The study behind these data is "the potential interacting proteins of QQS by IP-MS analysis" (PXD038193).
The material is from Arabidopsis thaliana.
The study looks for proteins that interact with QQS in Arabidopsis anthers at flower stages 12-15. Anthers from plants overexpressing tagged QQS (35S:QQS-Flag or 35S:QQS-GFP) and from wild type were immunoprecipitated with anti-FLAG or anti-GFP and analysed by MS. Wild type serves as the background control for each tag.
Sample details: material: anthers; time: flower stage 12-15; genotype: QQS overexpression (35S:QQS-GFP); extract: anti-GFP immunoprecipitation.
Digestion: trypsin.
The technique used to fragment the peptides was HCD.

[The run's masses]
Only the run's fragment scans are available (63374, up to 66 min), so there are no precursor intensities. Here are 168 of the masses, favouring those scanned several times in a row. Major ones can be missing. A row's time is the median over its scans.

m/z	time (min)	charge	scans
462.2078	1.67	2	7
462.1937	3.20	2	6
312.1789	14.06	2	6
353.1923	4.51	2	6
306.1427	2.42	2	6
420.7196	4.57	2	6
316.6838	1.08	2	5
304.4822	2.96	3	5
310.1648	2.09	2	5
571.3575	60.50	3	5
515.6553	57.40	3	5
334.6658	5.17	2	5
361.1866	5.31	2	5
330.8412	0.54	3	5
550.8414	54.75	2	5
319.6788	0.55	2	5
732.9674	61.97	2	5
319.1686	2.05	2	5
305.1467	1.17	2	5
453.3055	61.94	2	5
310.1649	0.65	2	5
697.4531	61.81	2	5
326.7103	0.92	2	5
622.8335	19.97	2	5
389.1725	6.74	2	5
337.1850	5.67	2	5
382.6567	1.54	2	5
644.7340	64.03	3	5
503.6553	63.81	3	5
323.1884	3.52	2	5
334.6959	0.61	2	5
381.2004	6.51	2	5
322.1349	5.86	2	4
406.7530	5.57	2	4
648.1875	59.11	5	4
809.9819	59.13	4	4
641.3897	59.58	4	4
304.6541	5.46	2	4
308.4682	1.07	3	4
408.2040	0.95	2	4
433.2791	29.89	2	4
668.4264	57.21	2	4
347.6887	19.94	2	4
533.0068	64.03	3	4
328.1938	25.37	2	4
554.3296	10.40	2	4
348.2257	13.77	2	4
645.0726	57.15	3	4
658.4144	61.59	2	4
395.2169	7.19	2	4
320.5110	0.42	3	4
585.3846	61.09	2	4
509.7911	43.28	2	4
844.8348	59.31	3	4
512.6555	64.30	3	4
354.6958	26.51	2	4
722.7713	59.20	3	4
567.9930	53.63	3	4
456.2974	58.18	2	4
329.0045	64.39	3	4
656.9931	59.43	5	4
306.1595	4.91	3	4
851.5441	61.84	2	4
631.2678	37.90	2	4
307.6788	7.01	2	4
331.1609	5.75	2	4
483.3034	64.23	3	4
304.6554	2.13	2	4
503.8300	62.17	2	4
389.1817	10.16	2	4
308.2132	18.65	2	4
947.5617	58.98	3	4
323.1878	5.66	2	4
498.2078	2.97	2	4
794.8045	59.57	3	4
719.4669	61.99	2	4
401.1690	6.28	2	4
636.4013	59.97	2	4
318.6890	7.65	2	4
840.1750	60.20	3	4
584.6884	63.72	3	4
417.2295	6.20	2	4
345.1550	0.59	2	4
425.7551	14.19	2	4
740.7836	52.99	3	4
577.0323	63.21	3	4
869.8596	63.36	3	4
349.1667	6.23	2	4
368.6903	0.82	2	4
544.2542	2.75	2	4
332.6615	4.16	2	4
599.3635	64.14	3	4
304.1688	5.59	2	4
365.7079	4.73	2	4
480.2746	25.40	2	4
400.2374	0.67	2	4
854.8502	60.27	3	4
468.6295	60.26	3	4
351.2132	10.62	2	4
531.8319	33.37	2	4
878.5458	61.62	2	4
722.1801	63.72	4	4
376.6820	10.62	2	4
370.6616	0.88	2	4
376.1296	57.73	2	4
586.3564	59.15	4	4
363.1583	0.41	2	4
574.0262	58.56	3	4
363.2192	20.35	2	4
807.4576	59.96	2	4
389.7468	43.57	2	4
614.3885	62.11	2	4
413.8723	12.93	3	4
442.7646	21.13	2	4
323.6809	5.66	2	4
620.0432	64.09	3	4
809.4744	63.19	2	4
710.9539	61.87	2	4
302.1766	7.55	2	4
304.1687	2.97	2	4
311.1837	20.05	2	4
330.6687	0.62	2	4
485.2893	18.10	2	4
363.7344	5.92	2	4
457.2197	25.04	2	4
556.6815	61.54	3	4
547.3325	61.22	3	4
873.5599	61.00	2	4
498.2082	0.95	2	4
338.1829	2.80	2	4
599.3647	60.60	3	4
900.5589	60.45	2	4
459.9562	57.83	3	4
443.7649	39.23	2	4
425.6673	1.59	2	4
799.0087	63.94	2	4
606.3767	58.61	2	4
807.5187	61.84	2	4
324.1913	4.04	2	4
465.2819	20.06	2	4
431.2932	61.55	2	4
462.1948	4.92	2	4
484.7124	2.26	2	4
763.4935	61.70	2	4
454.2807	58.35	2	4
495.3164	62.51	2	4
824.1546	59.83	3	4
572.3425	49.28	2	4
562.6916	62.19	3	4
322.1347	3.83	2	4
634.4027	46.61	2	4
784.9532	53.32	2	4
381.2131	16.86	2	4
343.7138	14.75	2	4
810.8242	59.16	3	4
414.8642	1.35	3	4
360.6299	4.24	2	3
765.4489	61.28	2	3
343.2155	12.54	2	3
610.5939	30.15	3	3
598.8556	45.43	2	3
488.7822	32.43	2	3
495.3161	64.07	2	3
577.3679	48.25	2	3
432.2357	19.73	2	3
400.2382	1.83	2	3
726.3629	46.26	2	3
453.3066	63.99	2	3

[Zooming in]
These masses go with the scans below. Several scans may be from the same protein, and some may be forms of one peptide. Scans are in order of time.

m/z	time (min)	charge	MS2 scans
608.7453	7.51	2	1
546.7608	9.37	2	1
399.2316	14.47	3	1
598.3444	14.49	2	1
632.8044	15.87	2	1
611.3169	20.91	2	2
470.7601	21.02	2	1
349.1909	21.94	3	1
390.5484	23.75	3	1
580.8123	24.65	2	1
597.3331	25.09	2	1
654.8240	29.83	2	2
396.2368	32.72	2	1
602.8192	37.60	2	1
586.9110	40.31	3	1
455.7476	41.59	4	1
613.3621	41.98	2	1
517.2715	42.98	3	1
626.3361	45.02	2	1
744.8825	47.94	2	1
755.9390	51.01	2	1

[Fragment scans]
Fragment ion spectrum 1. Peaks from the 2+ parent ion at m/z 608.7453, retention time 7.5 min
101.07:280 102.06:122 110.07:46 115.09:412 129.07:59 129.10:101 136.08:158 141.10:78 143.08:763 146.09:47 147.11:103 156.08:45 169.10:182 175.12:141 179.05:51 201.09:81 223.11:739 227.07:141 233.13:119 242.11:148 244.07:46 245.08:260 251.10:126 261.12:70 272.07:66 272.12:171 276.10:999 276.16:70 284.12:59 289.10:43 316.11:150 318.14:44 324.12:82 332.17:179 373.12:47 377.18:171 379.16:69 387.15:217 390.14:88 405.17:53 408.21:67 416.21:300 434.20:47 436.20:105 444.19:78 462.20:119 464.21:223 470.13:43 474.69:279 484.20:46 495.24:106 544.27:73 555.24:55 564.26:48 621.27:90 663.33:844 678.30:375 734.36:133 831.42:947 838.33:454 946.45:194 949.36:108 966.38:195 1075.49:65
First choice: SYQC(+57.02)GGQC(+57.02)TR
Match confidence: 0.99
Peak annotations: {"175.12": "y1", "436.20": "y3", "564.26": "y4", "621.27": "y5", "678.30": "y6", "838.33": "y7", "966.38": "y8", "251.10": "b2", "379.16": "b3", "949.36": "y8-NH3", "474.69": "y8-H2O^2", "223.11": "a2", "390.14": "int QC(+57.02)T", "101.07": "imm(Q)", "136.08": "imm(Y)"}

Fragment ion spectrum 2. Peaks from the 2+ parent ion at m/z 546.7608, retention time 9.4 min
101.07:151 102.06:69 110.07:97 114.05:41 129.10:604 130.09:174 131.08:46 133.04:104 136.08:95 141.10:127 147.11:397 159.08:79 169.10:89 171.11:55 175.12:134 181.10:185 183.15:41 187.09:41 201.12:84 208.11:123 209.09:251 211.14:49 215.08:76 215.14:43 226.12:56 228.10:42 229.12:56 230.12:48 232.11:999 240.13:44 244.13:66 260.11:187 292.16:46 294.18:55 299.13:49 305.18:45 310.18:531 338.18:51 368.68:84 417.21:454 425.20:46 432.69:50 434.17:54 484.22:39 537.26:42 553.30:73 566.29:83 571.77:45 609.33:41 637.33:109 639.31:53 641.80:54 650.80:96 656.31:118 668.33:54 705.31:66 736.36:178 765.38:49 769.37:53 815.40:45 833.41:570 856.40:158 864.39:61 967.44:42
First choice: C(+57.02)VPPGTYGNK
Match confidence: 0.90
Peak annotations: {"147.11": "y1", "639.31": "y6", "736.36": "y7", "368.68": "y7^2", "833.41": "y8", "417.21": "y8^2", "260.11": "b2", "129.10": "y1-H2O", "130.09": "y1-NH3", "244.13": "y2-NH3", "815.40": "y8-H2O", "133.04": "a1", "232.11": "a2", "131.08": "int GT-CO", "159.08": "int GT", "294.18": "int VPP", "136.08": "imm(Y)"}
Probably mixed in: QPIGTSAQSTDKDYK, charge 3, m/z 546.94; its peaks: b2 226.12, y2 310.18, y3 425.20, y4 553.30, y6 769.37, y7 856.40

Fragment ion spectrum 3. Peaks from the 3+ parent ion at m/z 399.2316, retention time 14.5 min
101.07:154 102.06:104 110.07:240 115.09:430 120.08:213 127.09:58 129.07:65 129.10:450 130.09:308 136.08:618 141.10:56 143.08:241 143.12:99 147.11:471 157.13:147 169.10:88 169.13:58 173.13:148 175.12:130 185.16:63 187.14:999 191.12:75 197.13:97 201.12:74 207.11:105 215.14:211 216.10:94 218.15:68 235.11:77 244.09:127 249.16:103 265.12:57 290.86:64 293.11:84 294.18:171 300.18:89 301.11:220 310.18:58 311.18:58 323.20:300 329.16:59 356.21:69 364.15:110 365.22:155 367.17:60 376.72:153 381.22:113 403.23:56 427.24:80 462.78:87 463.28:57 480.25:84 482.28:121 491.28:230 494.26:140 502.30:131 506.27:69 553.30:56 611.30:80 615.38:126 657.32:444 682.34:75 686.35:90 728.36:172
First choice: TLGATHIVNAAK
Match confidence: 0.99
Peak annotations: {"147.11": "y1", "218.15": "y2", "403.23": "y4", "502.30": "y5", "615.38": "y6", "376.72": "y7^2", "427.24": "y8^2", "491.28": "y10^2", "215.14": "b2", "129.10": "y1-H2O", "130.09": "y1-NH3", "201.12": "y2-NH3", "197.13": "b2-H2O", "187.14": "a2", "367.17": "int GATH", "110.07": "imm(H)"}

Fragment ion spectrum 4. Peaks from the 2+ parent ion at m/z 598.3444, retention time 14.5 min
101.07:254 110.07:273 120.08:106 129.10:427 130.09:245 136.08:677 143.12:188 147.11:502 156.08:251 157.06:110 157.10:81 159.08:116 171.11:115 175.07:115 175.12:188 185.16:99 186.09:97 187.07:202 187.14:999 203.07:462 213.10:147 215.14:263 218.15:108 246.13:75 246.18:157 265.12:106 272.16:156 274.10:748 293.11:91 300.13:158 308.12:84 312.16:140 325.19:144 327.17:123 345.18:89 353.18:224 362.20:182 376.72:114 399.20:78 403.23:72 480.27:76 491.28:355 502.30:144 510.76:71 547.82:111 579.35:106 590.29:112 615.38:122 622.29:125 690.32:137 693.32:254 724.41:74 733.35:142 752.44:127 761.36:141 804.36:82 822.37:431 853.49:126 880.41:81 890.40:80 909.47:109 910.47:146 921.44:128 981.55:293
The same neutral mass as scan 3, in a different charge state and at about the same time. The peaks in common include scan 3's b2, y1, y2, y4, y5, y6, y7^2 and y10^2.
First choice: TLGATHIVNAAK
Match confidence: 0.99
Peak annotations: {"147.11": "y1", "218.15": "y2", "403.23": "y4", "502.30": "y5", "615.38": "y6", "752.44": "y7", "376.72": "y7^2", "853.49": "y8", "981.55": "y10", "491.28": "y10^2", "547.82": "y11^2", "215.14": "b2", "272.16": "b3", "129.10": "y1-H2O", "130.09": "y1-NH3", "325.19": "b4-H2O", "187.14": "a2", "110.07": "imm(H)"}
Probably mixed in: SDAVEAMESQK, charge 2, m/z 597.77; its peaks: b2 203.07, b3 274.10, y3 362.20, y5 622.29, y6 693.32, y7 822.37, y8 921.44

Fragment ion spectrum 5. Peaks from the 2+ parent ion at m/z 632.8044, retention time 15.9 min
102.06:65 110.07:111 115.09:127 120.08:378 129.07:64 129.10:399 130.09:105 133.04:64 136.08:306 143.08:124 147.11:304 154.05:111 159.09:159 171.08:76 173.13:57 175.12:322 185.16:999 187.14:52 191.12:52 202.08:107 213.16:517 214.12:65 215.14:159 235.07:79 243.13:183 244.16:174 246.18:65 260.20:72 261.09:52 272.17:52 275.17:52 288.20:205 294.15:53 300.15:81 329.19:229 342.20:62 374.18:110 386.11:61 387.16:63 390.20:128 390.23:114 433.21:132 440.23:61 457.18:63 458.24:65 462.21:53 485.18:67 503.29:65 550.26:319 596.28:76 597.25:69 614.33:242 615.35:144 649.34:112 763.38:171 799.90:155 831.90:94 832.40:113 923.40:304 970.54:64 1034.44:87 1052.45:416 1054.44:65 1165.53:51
First choice: VLEC(+57.02)NVC(+57.02)GSVK
Match confidence: 0.99
Peak annotations: {"147.11": "y1", "550.26": "y5", "649.34": "y6", "763.38": "y7", "923.40": "y8", "462.21": "y8^2", "1052.45": "y9", "1165.53": "y10", "213.16": "b2", "342.20": "b3", "129.10": "y1-H2O", "130.09": "y1-NH3", "1034.44": "y9-H2O", "185.16": "a2", "102.06": "imm(E)", "133.04": "imm(C(cam))"}

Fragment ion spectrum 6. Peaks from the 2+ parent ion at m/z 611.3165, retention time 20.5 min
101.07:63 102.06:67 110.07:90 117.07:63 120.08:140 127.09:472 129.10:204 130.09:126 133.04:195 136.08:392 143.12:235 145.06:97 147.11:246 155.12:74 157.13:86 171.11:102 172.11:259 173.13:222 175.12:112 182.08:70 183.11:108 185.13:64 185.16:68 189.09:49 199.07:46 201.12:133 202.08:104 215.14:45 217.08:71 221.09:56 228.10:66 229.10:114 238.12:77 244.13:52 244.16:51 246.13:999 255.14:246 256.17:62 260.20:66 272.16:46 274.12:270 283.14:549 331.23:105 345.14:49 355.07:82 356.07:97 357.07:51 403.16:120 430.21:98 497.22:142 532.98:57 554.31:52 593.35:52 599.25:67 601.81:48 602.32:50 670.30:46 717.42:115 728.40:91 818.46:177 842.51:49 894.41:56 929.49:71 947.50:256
First choice: C(+57.02)LETGETVAIK isolated at M+1
Match confidence: 0.99
Peak annotations: {"147.11": "y1", "260.20": "y2", "331.23": "y3", "717.42": "y7", "818.46": "y8", "947.50": "y9", "274.12": "b2", "403.16": "b3", "129.10": "y1-H2O", "130.09": "y1-NH3", "929.49": "y9-H2O", "133.04": "a1", "246.13": "a2", "601.81": "prec-H2O^2", "272.16": "int TVA", "102.06": "imm(E)", "602.32": "prec-H2O^2 isotope"}

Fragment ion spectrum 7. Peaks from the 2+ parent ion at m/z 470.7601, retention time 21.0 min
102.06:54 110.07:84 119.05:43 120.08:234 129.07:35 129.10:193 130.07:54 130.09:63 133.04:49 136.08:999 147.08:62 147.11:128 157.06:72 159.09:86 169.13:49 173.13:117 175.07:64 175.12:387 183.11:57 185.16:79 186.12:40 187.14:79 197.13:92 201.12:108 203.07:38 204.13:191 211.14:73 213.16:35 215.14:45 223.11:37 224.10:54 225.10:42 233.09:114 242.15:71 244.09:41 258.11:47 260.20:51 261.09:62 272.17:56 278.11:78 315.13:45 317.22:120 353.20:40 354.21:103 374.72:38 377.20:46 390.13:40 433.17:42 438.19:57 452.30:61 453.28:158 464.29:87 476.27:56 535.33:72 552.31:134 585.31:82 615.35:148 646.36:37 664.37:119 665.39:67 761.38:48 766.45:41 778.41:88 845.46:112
First choice: SSTLTYLR
Match confidence: 0.98
Peak annotations: {"175.12": "y1", "552.31": "y4", "665.39": "y5", "766.45": "y6", "175.07": "b2", "374.72": "y6-H2O^2", "157.06": "b2-H2O", "258.11": "b3-H2O", "147.08": "a2", "136.08": "imm(Y)"}
Probably mixed in: YNEAFLGK, charge 2, m/z 471.24; its peaks: y1 147.11, y2 204.13, b2 278.11, y3 317.22, y4 464.29, y5 535.33, y6 664.37, y7 778.41

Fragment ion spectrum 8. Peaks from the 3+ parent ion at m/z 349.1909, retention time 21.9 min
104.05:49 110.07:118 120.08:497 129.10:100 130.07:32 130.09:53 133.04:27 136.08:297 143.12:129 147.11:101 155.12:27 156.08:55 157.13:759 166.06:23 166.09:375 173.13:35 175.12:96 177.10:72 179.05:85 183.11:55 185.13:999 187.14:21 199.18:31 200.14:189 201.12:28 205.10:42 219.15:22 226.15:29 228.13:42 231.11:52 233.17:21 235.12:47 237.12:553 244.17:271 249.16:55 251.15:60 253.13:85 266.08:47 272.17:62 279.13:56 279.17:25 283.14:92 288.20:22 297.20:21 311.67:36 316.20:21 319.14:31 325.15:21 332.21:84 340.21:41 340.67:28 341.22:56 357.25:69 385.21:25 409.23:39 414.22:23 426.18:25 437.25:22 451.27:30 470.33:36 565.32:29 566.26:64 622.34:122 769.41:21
First choice: IYFGGVHPR
Match confidence: 0.99
Peak annotations: {"175.12": "y1", "272.17": "y2", "409.23": "y3", "565.32": "y5", "622.34": "y6", "311.67": "y6^2", "769.41": "y7", "385.21": "y7^2", "249.16": "a2", "110.07": "imm(H)", "120.08": "imm(F)", "136.08": "imm(Y)"}

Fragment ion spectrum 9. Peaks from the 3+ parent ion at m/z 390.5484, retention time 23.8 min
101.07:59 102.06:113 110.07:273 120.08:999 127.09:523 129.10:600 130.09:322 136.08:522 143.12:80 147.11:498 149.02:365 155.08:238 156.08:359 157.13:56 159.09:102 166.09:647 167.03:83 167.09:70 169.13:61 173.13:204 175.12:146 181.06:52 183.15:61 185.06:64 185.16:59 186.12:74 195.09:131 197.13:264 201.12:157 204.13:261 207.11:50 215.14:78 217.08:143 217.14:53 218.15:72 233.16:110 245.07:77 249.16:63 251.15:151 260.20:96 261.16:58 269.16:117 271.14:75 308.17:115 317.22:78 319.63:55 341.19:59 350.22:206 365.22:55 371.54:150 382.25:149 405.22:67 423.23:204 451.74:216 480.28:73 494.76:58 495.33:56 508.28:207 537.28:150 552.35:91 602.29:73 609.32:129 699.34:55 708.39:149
First choice: GPLGHVEYLGK
Match confidence: 0.99
Peak annotations: {"147.11": "y1", "204.13": "y2", "317.22": "y3", "480.28": "y4", "609.32": "y5", "708.39": "y6", "423.23": "y7^2", "451.74": "y8^2", "508.28": "y9^2", "371.54": "y10^3", "155.08": "b2", "129.10": "y1-H2O", "130.09": "y1-NH3", "186.12": "y2-H2O", "127.09": "a2", "308.17": "int LGH", "405.22": "int PLGH", "102.06": "imm(E)", "110.07": "imm(H)", "136.08": "imm(Y)"}

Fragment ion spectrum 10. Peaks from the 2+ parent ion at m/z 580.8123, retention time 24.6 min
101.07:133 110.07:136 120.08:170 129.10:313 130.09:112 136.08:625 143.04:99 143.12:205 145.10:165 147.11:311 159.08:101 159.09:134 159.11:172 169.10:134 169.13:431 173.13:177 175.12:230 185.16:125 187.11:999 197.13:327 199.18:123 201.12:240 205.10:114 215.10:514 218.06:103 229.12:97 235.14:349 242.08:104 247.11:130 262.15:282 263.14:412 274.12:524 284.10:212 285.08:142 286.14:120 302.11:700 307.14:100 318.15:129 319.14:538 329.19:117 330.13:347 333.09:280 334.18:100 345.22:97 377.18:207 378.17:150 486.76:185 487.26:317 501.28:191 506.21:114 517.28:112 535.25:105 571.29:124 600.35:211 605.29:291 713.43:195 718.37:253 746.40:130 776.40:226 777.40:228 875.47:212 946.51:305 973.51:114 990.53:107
First choice: DVASADLATVAK
Match confidence: 0.90
Peak annotations: {"147.11": "y1", "875.47": "y9", "946.51": "y10", "215.10": "b2", "286.14": "b3", "129.10": "y1-H2O", "130.09": "y1-NH3", "201.12": "y2-NH3", "187.11": "a2"}

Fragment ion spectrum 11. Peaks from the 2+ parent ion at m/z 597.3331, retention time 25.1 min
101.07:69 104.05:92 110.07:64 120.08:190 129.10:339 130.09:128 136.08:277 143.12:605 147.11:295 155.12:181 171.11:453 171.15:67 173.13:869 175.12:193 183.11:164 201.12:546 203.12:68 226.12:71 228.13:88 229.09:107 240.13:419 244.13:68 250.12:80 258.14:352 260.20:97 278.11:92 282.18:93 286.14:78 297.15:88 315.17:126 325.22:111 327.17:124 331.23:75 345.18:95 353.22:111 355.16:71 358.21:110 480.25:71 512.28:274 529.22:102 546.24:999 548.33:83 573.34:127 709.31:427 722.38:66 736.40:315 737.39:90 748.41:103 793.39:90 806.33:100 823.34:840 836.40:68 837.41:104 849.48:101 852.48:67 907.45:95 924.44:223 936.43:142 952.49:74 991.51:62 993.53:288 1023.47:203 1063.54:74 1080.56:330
First choice: LSGSLYNQALK
Match confidence: 0.99
Peak annotations: {"147.11": "y1", "260.20": "y2", "331.23": "y3", "573.34": "y5", "736.40": "y6", "849.48": "y7", "993.53": "y9", "1080.56": "y10", "201.12": "b2", "258.14": "b3", "345.18": "b4", "129.10": "y1-H2O", "130.09": "y1-NH3", "1063.54": "y10-NH3", "183.11": "b2-H2O", "240.13": "b3-H2O", "327.17": "b4-H2O", "173.13": "a2", "101.07": "imm(Q)", "136.08": "imm(Y)"}

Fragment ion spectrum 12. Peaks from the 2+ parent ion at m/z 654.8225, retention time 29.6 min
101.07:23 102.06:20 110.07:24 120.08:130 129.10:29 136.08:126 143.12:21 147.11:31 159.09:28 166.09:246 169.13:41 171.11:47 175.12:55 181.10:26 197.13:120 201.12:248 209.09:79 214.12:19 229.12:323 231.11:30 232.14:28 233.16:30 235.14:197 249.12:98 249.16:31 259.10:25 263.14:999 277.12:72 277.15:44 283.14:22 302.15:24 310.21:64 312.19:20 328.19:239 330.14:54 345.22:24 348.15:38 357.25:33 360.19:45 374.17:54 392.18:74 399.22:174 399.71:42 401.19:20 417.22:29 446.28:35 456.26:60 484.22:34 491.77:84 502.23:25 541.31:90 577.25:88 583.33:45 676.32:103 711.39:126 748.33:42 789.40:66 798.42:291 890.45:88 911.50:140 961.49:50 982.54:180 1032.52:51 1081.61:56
First choice: EFAATLVC(+57.02)AGNR
Match confidence: 0.99
Peak annotations: {"175.12": "y1", "417.22": "y4", "577.25": "y5", "676.32": "y6", "789.40": "y7", "890.45": "y8", "961.49": "y9", "1032.52": "y10", "277.12": "b2", "348.15": "b3", "259.10": "b2-H2O", "330.14": "b3-H2O", "502.23": "b5-H2O", "102.06": "a1", "249.12": "a2", "120.08": "imm(F)"}

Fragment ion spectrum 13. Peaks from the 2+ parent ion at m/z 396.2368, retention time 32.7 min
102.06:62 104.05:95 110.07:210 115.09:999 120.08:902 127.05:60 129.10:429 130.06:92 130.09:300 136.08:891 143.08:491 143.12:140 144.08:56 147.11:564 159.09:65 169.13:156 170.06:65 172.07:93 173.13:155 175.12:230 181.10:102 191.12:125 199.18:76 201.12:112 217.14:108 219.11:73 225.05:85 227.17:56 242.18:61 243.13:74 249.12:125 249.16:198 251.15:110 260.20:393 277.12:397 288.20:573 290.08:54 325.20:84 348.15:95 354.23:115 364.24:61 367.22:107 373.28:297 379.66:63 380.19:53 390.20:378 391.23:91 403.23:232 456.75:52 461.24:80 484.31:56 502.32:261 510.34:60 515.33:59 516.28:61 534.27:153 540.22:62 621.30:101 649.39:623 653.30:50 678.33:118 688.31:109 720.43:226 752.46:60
First choice: AAFELLK
Match confidence: 0.99
Peak annotations: {"147.11": "y1", "260.20": "y2", "373.28": "y3", "502.32": "y4", "649.39": "y5", "325.20": "y5^2", "720.43": "y6", "143.08": "b2", "129.10": "y1-H2O", "130.09": "y1-NH3", "242.18": "y2-H2O", "484.31": "y4-H2O", "115.09": "a2", "191.12": "int AF-CO", "199.18": "int LL-CO", "219.11": "int AF", "227.17": "int LL", "243.13": "int EL", "249.12": "int FE-CO", "277.12": "int FE", "348.15": "int AFE", "390.20": "int FEL", "461.24": "int AFEL", "102.06": "imm(E)", "120.08": "imm(F)"}

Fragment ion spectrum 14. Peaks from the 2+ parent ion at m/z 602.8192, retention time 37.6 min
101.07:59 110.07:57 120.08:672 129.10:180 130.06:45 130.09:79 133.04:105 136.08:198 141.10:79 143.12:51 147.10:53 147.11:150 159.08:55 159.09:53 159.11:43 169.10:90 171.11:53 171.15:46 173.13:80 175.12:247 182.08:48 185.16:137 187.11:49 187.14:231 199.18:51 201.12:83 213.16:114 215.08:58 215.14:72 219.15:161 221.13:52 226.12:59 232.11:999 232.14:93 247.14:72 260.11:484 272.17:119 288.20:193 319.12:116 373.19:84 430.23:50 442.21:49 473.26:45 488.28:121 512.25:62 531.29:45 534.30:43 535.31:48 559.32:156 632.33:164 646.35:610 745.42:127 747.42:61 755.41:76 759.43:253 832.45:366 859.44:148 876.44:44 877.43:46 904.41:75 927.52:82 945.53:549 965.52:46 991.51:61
First choice: C(+57.02)VLSLTENLR
Match confidence: 0.99
Peak annotations: {"175.12": "y1", "288.20": "y2", "531.29": "y4", "632.33": "y5", "745.42": "y6", "832.45": "y7", "945.53": "y8", "260.11": "b2", "373.19": "b3", "927.52": "y8-H2O", "442.21": "b4-H2O", "133.04": "a1", "232.11": "a2"}

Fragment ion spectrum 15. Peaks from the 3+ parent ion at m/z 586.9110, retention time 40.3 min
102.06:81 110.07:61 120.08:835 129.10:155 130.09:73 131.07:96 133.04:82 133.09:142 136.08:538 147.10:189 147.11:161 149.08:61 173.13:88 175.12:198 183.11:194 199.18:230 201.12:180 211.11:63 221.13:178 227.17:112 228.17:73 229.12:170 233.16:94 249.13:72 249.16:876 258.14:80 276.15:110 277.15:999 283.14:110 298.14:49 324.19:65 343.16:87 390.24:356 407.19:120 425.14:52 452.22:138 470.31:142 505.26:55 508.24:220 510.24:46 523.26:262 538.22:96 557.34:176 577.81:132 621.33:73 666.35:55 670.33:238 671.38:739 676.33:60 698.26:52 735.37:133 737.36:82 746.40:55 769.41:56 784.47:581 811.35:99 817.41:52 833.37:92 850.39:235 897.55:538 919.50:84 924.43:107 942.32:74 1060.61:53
First choice: GHDDLC(+57.02)EDFFAYNR
Match confidence: 0.99
Peak annotations: {"175.12": "y1", "452.22": "y3", "523.26": "y4", "670.33": "y5", "817.41": "y6", "425.14": "b4", "538.22": "b5", "698.26": "b6", "942.32": "b8", "102.06": "imm(E)", "110.07": "imm(H)", "120.08": "imm(F)", "133.04": "imm(C(cam))", "136.08": "imm(Y)"}

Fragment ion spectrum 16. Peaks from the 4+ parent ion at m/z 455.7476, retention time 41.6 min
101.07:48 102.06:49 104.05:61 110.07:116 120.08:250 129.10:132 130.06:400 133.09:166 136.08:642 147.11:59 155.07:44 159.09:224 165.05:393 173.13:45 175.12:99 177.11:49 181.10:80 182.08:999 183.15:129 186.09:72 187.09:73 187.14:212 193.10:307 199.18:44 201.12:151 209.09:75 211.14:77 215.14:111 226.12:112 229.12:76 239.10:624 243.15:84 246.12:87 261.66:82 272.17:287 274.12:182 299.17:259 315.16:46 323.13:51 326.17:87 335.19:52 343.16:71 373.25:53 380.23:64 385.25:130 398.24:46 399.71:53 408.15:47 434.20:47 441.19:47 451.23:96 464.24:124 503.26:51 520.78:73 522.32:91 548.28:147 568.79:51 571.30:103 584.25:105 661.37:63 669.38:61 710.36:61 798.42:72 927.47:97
First choice: EPNKPLTIEEFHIPR
Match confidence: 0.99
Peak annotations: {"175.12": "y1", "272.17": "y2", "385.25": "y3", "522.32": "y4", "261.66": "y4^2", "669.38": "y5", "335.19": "y5^2", "798.42": "y6", "399.71": "y6^2", "927.47": "y7", "464.24": "y7^2", "520.78": "y8^2", "571.30": "y9^2", "209.09": "b2-H2O", "323.13": "b3-H2O", "451.23": "b4-H2O", "226.12": "b4-H2O^2", "548.28": "b5-H2O", "661.37": "b6-H2O", "102.06": "a1", "110.07": "imm(H)", "120.08": "imm(F)"}

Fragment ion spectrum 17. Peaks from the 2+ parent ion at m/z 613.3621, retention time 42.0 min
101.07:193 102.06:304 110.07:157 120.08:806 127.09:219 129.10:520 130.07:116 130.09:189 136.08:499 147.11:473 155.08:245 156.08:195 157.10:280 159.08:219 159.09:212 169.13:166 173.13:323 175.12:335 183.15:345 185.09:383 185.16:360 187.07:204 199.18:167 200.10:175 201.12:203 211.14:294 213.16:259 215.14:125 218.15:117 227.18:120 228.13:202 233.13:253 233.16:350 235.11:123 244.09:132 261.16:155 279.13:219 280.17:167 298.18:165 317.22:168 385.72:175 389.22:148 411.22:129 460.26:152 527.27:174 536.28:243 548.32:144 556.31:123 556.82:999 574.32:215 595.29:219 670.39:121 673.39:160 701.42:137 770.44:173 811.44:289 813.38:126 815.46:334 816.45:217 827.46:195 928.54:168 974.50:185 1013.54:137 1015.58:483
First choice: IPSINGDIVGLK
Match confidence: 0.99
Peak annotations: {"147.11": "y1", "317.22": "y3", "701.42": "y7", "815.46": "y8", "928.54": "y9", "1015.58": "y10", "556.82": "y11^2", "211.14": "b2", "298.18": "b3", "129.10": "y1-H2O", "130.09": "y1-NH3", "280.17": "b3-H2O", "183.15": "a2"}

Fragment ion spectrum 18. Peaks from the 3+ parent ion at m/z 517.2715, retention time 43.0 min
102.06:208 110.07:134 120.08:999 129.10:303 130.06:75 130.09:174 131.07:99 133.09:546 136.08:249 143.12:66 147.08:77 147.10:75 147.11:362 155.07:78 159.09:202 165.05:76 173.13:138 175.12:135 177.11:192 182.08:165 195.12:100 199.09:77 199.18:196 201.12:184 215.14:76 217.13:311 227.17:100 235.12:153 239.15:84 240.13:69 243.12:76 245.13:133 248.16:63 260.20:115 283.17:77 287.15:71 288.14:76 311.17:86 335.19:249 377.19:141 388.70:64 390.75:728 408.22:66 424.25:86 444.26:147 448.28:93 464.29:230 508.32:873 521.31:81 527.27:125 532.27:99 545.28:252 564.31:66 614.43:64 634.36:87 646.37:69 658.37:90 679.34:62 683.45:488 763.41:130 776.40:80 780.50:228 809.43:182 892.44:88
First choice: HPAAPALEEWISTK
Match confidence: 0.99
Peak annotations: {"147.11": "y1", "248.16": "y2", "335.19": "y3", "448.28": "y4", "634.36": "y5", "763.41": "y6", "892.44": "y7", "235.12": "b2", "377.19": "b4", "545.28": "b6", "658.37": "b7", "129.10": "y1-H2O", "130.09": "y1-NH3", "159.09": "y3-H2O^2", "288.14": "b3-H2O", "527.27": "b6-H2O", "240.13": "int PAA", "311.17": "int AAPA", "408.22": "int PAAPA", "521.31": "int PAAPAL", "102.06": "imm(E)", "110.07": "imm(H)"}

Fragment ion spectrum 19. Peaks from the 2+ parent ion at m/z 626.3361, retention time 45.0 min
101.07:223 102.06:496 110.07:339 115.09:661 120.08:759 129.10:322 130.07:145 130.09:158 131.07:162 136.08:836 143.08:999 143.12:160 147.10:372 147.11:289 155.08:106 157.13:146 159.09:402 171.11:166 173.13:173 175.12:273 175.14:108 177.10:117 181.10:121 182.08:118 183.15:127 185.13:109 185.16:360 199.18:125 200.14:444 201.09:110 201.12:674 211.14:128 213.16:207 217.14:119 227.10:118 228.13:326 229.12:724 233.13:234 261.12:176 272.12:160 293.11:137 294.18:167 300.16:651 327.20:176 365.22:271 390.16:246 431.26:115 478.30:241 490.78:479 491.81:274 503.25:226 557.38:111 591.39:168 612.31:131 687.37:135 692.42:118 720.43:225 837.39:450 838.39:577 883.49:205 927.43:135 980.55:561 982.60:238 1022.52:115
First choice: AAEPYEIIAFK
Match confidence: 0.99
Peak annotations: {"147.11": "y1", "294.18": "y2", "365.22": "y3", "478.30": "y4", "591.39": "y5", "720.43": "y6", "883.49": "y7", "980.55": "y8", "490.78": "y8^2", "143.08": "b2", "272.12": "b3", "129.10": "y1-H2O", "130.09": "y1-NH3", "115.09": "a2", "390.16": "int EPY", "503.25": "int PYEI", "687.37": "int PYEIIA", "102.06": "imm(E)", "120.08": "imm(F)", "136.08": "imm(Y)"}

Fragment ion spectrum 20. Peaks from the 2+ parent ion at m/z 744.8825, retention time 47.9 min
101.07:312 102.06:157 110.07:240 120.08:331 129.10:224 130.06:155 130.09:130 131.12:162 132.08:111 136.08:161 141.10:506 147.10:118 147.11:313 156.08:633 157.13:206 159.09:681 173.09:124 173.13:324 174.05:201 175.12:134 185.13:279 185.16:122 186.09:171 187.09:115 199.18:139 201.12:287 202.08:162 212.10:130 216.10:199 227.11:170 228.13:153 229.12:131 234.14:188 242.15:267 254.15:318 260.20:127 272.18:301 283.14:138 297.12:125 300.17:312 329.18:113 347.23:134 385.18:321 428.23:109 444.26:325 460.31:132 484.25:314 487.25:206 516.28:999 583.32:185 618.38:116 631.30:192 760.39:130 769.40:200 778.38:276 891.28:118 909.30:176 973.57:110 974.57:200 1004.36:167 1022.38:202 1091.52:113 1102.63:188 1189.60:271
First choice: IWNEEDELSILK
Match confidence: 0.90
Peak annotations: {"147.11": "y1", "260.20": "y2", "460.31": "y4", "1189.60": "y10", "300.17": "b2", "129.10": "y1-H2O", "130.09": "y1-NH3", "272.18": "a2", "102.06": "imm(E)", "159.09": "imm(W)"}

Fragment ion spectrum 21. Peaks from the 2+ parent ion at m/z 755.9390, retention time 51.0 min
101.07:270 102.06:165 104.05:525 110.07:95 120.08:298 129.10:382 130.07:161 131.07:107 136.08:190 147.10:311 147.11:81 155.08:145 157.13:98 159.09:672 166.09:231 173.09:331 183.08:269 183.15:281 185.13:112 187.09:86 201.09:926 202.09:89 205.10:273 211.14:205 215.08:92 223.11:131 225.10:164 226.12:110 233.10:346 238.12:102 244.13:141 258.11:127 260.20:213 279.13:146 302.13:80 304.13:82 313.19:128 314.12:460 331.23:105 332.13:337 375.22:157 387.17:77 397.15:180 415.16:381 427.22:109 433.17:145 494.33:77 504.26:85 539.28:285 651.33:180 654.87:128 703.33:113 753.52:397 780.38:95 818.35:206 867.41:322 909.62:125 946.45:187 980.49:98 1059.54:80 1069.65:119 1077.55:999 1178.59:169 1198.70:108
First choice: LAQEC(+57.02)GVPVLLALK
Match confidence: 0.90
Peak annotations: {"147.11": "y1", "260.20": "y2", "331.23": "y3", "753.52": "y7", "909.62": "y9", "1069.65": "y10", "1198.70": "y11", "185.13": "b2", "313.19": "b3", "129.10": "y1-H2O", "654.87": "y12-H2O^2", "157.13": "a2", "101.07": "imm(Q)", "102.06": "imm(E)"}
Probably mixed in: EAMTPLSEFEDKL, charge 2, m/z 755.36; its peaks: b2 201.09, b3 332.13, y3 375.22, b4 433.17, y5 651.33, y6 780.38, y7 867.41, y9 1077.55, y10 1178.59

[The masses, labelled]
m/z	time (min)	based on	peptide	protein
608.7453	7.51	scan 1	SYQC(+57.02)GGQC(+57.02)TR	GASA6
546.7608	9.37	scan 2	C(+57.02)VPPGTYGNK	GASA6 (or a close relative)
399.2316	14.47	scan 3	TLGATHIVNAAK	HER2
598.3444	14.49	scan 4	TLGATHIVNAAK	HER2
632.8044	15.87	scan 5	VLEC(+57.02)NVC(+57.02)GSVK	ASHR2
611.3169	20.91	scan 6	C(+57.02)LETGETVAIK isolated at M+1	ASK5 (or a close relative)
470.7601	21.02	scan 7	SSTLTYLR	PA200
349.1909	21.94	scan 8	IYFGGVHPR	NIA2
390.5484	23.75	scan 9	GPLGHVEYLGK	NIA2
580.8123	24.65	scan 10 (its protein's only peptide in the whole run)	DVASADLATVAK	IPK (rests on one peptide)
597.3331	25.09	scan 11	LSGSLYNQALK	PA200
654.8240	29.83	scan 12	EFAATLVC(+57.02)AGNR	NIA2
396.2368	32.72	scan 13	AAFELLK	PA200
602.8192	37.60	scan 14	C(+57.02)VLSLTENLR	PA200
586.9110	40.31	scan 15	GHDDLC(+57.02)EDFFAYNR	HER2
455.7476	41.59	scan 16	EPNKPLTIEEFHIPR	HER2
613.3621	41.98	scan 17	IPSINGDIVGLK	GLCNAC1PUT2
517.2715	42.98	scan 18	HPAAPALEEWISTK	PA200
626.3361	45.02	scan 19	AAEPYEIIAFK	hypothetical protein (A0A7G2EEZ1)
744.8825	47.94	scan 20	IWNEEDELSILK	hypothetical protein (A0A7G2ED94) (or a close relative)
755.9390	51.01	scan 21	LAQEC(+57.02)GVPVLLALK	PA200

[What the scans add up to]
- Scans 1 and 2: 2 peptides of Gibberellin-regulated protein 6 (GASA6, Q6NMQ7). These scans cover residues 40-49 and 73-82 of its 101 residues. 1 of the peptides could also come from a close relative.
- Scans 3, 4, 15 and 16: 3 peptides of GroES-like zinc-binding alcohol dehydrogenase family protein (HER2, F4KAS6). These scans cover residues 63-77, 158-171 and 288-299 of its 427 residues.
- Scans 7, 11, 13, 14, 18 and 21: 6 peptides of Proteasome activator subunit 4 (PA200, F4JC97). These scans cover residues 576-586, 740-753, 1017-1026, 1302-1315, 1600-1606 and 1635-1642 of its 1811 residues.
- Scans 8, 9 and 12: 3 peptides of Nitrate reductase [NADH] 2 (NIA2, P11035). These scans cover residues 184-195, 732-740 and 764-774 of its 917 residues.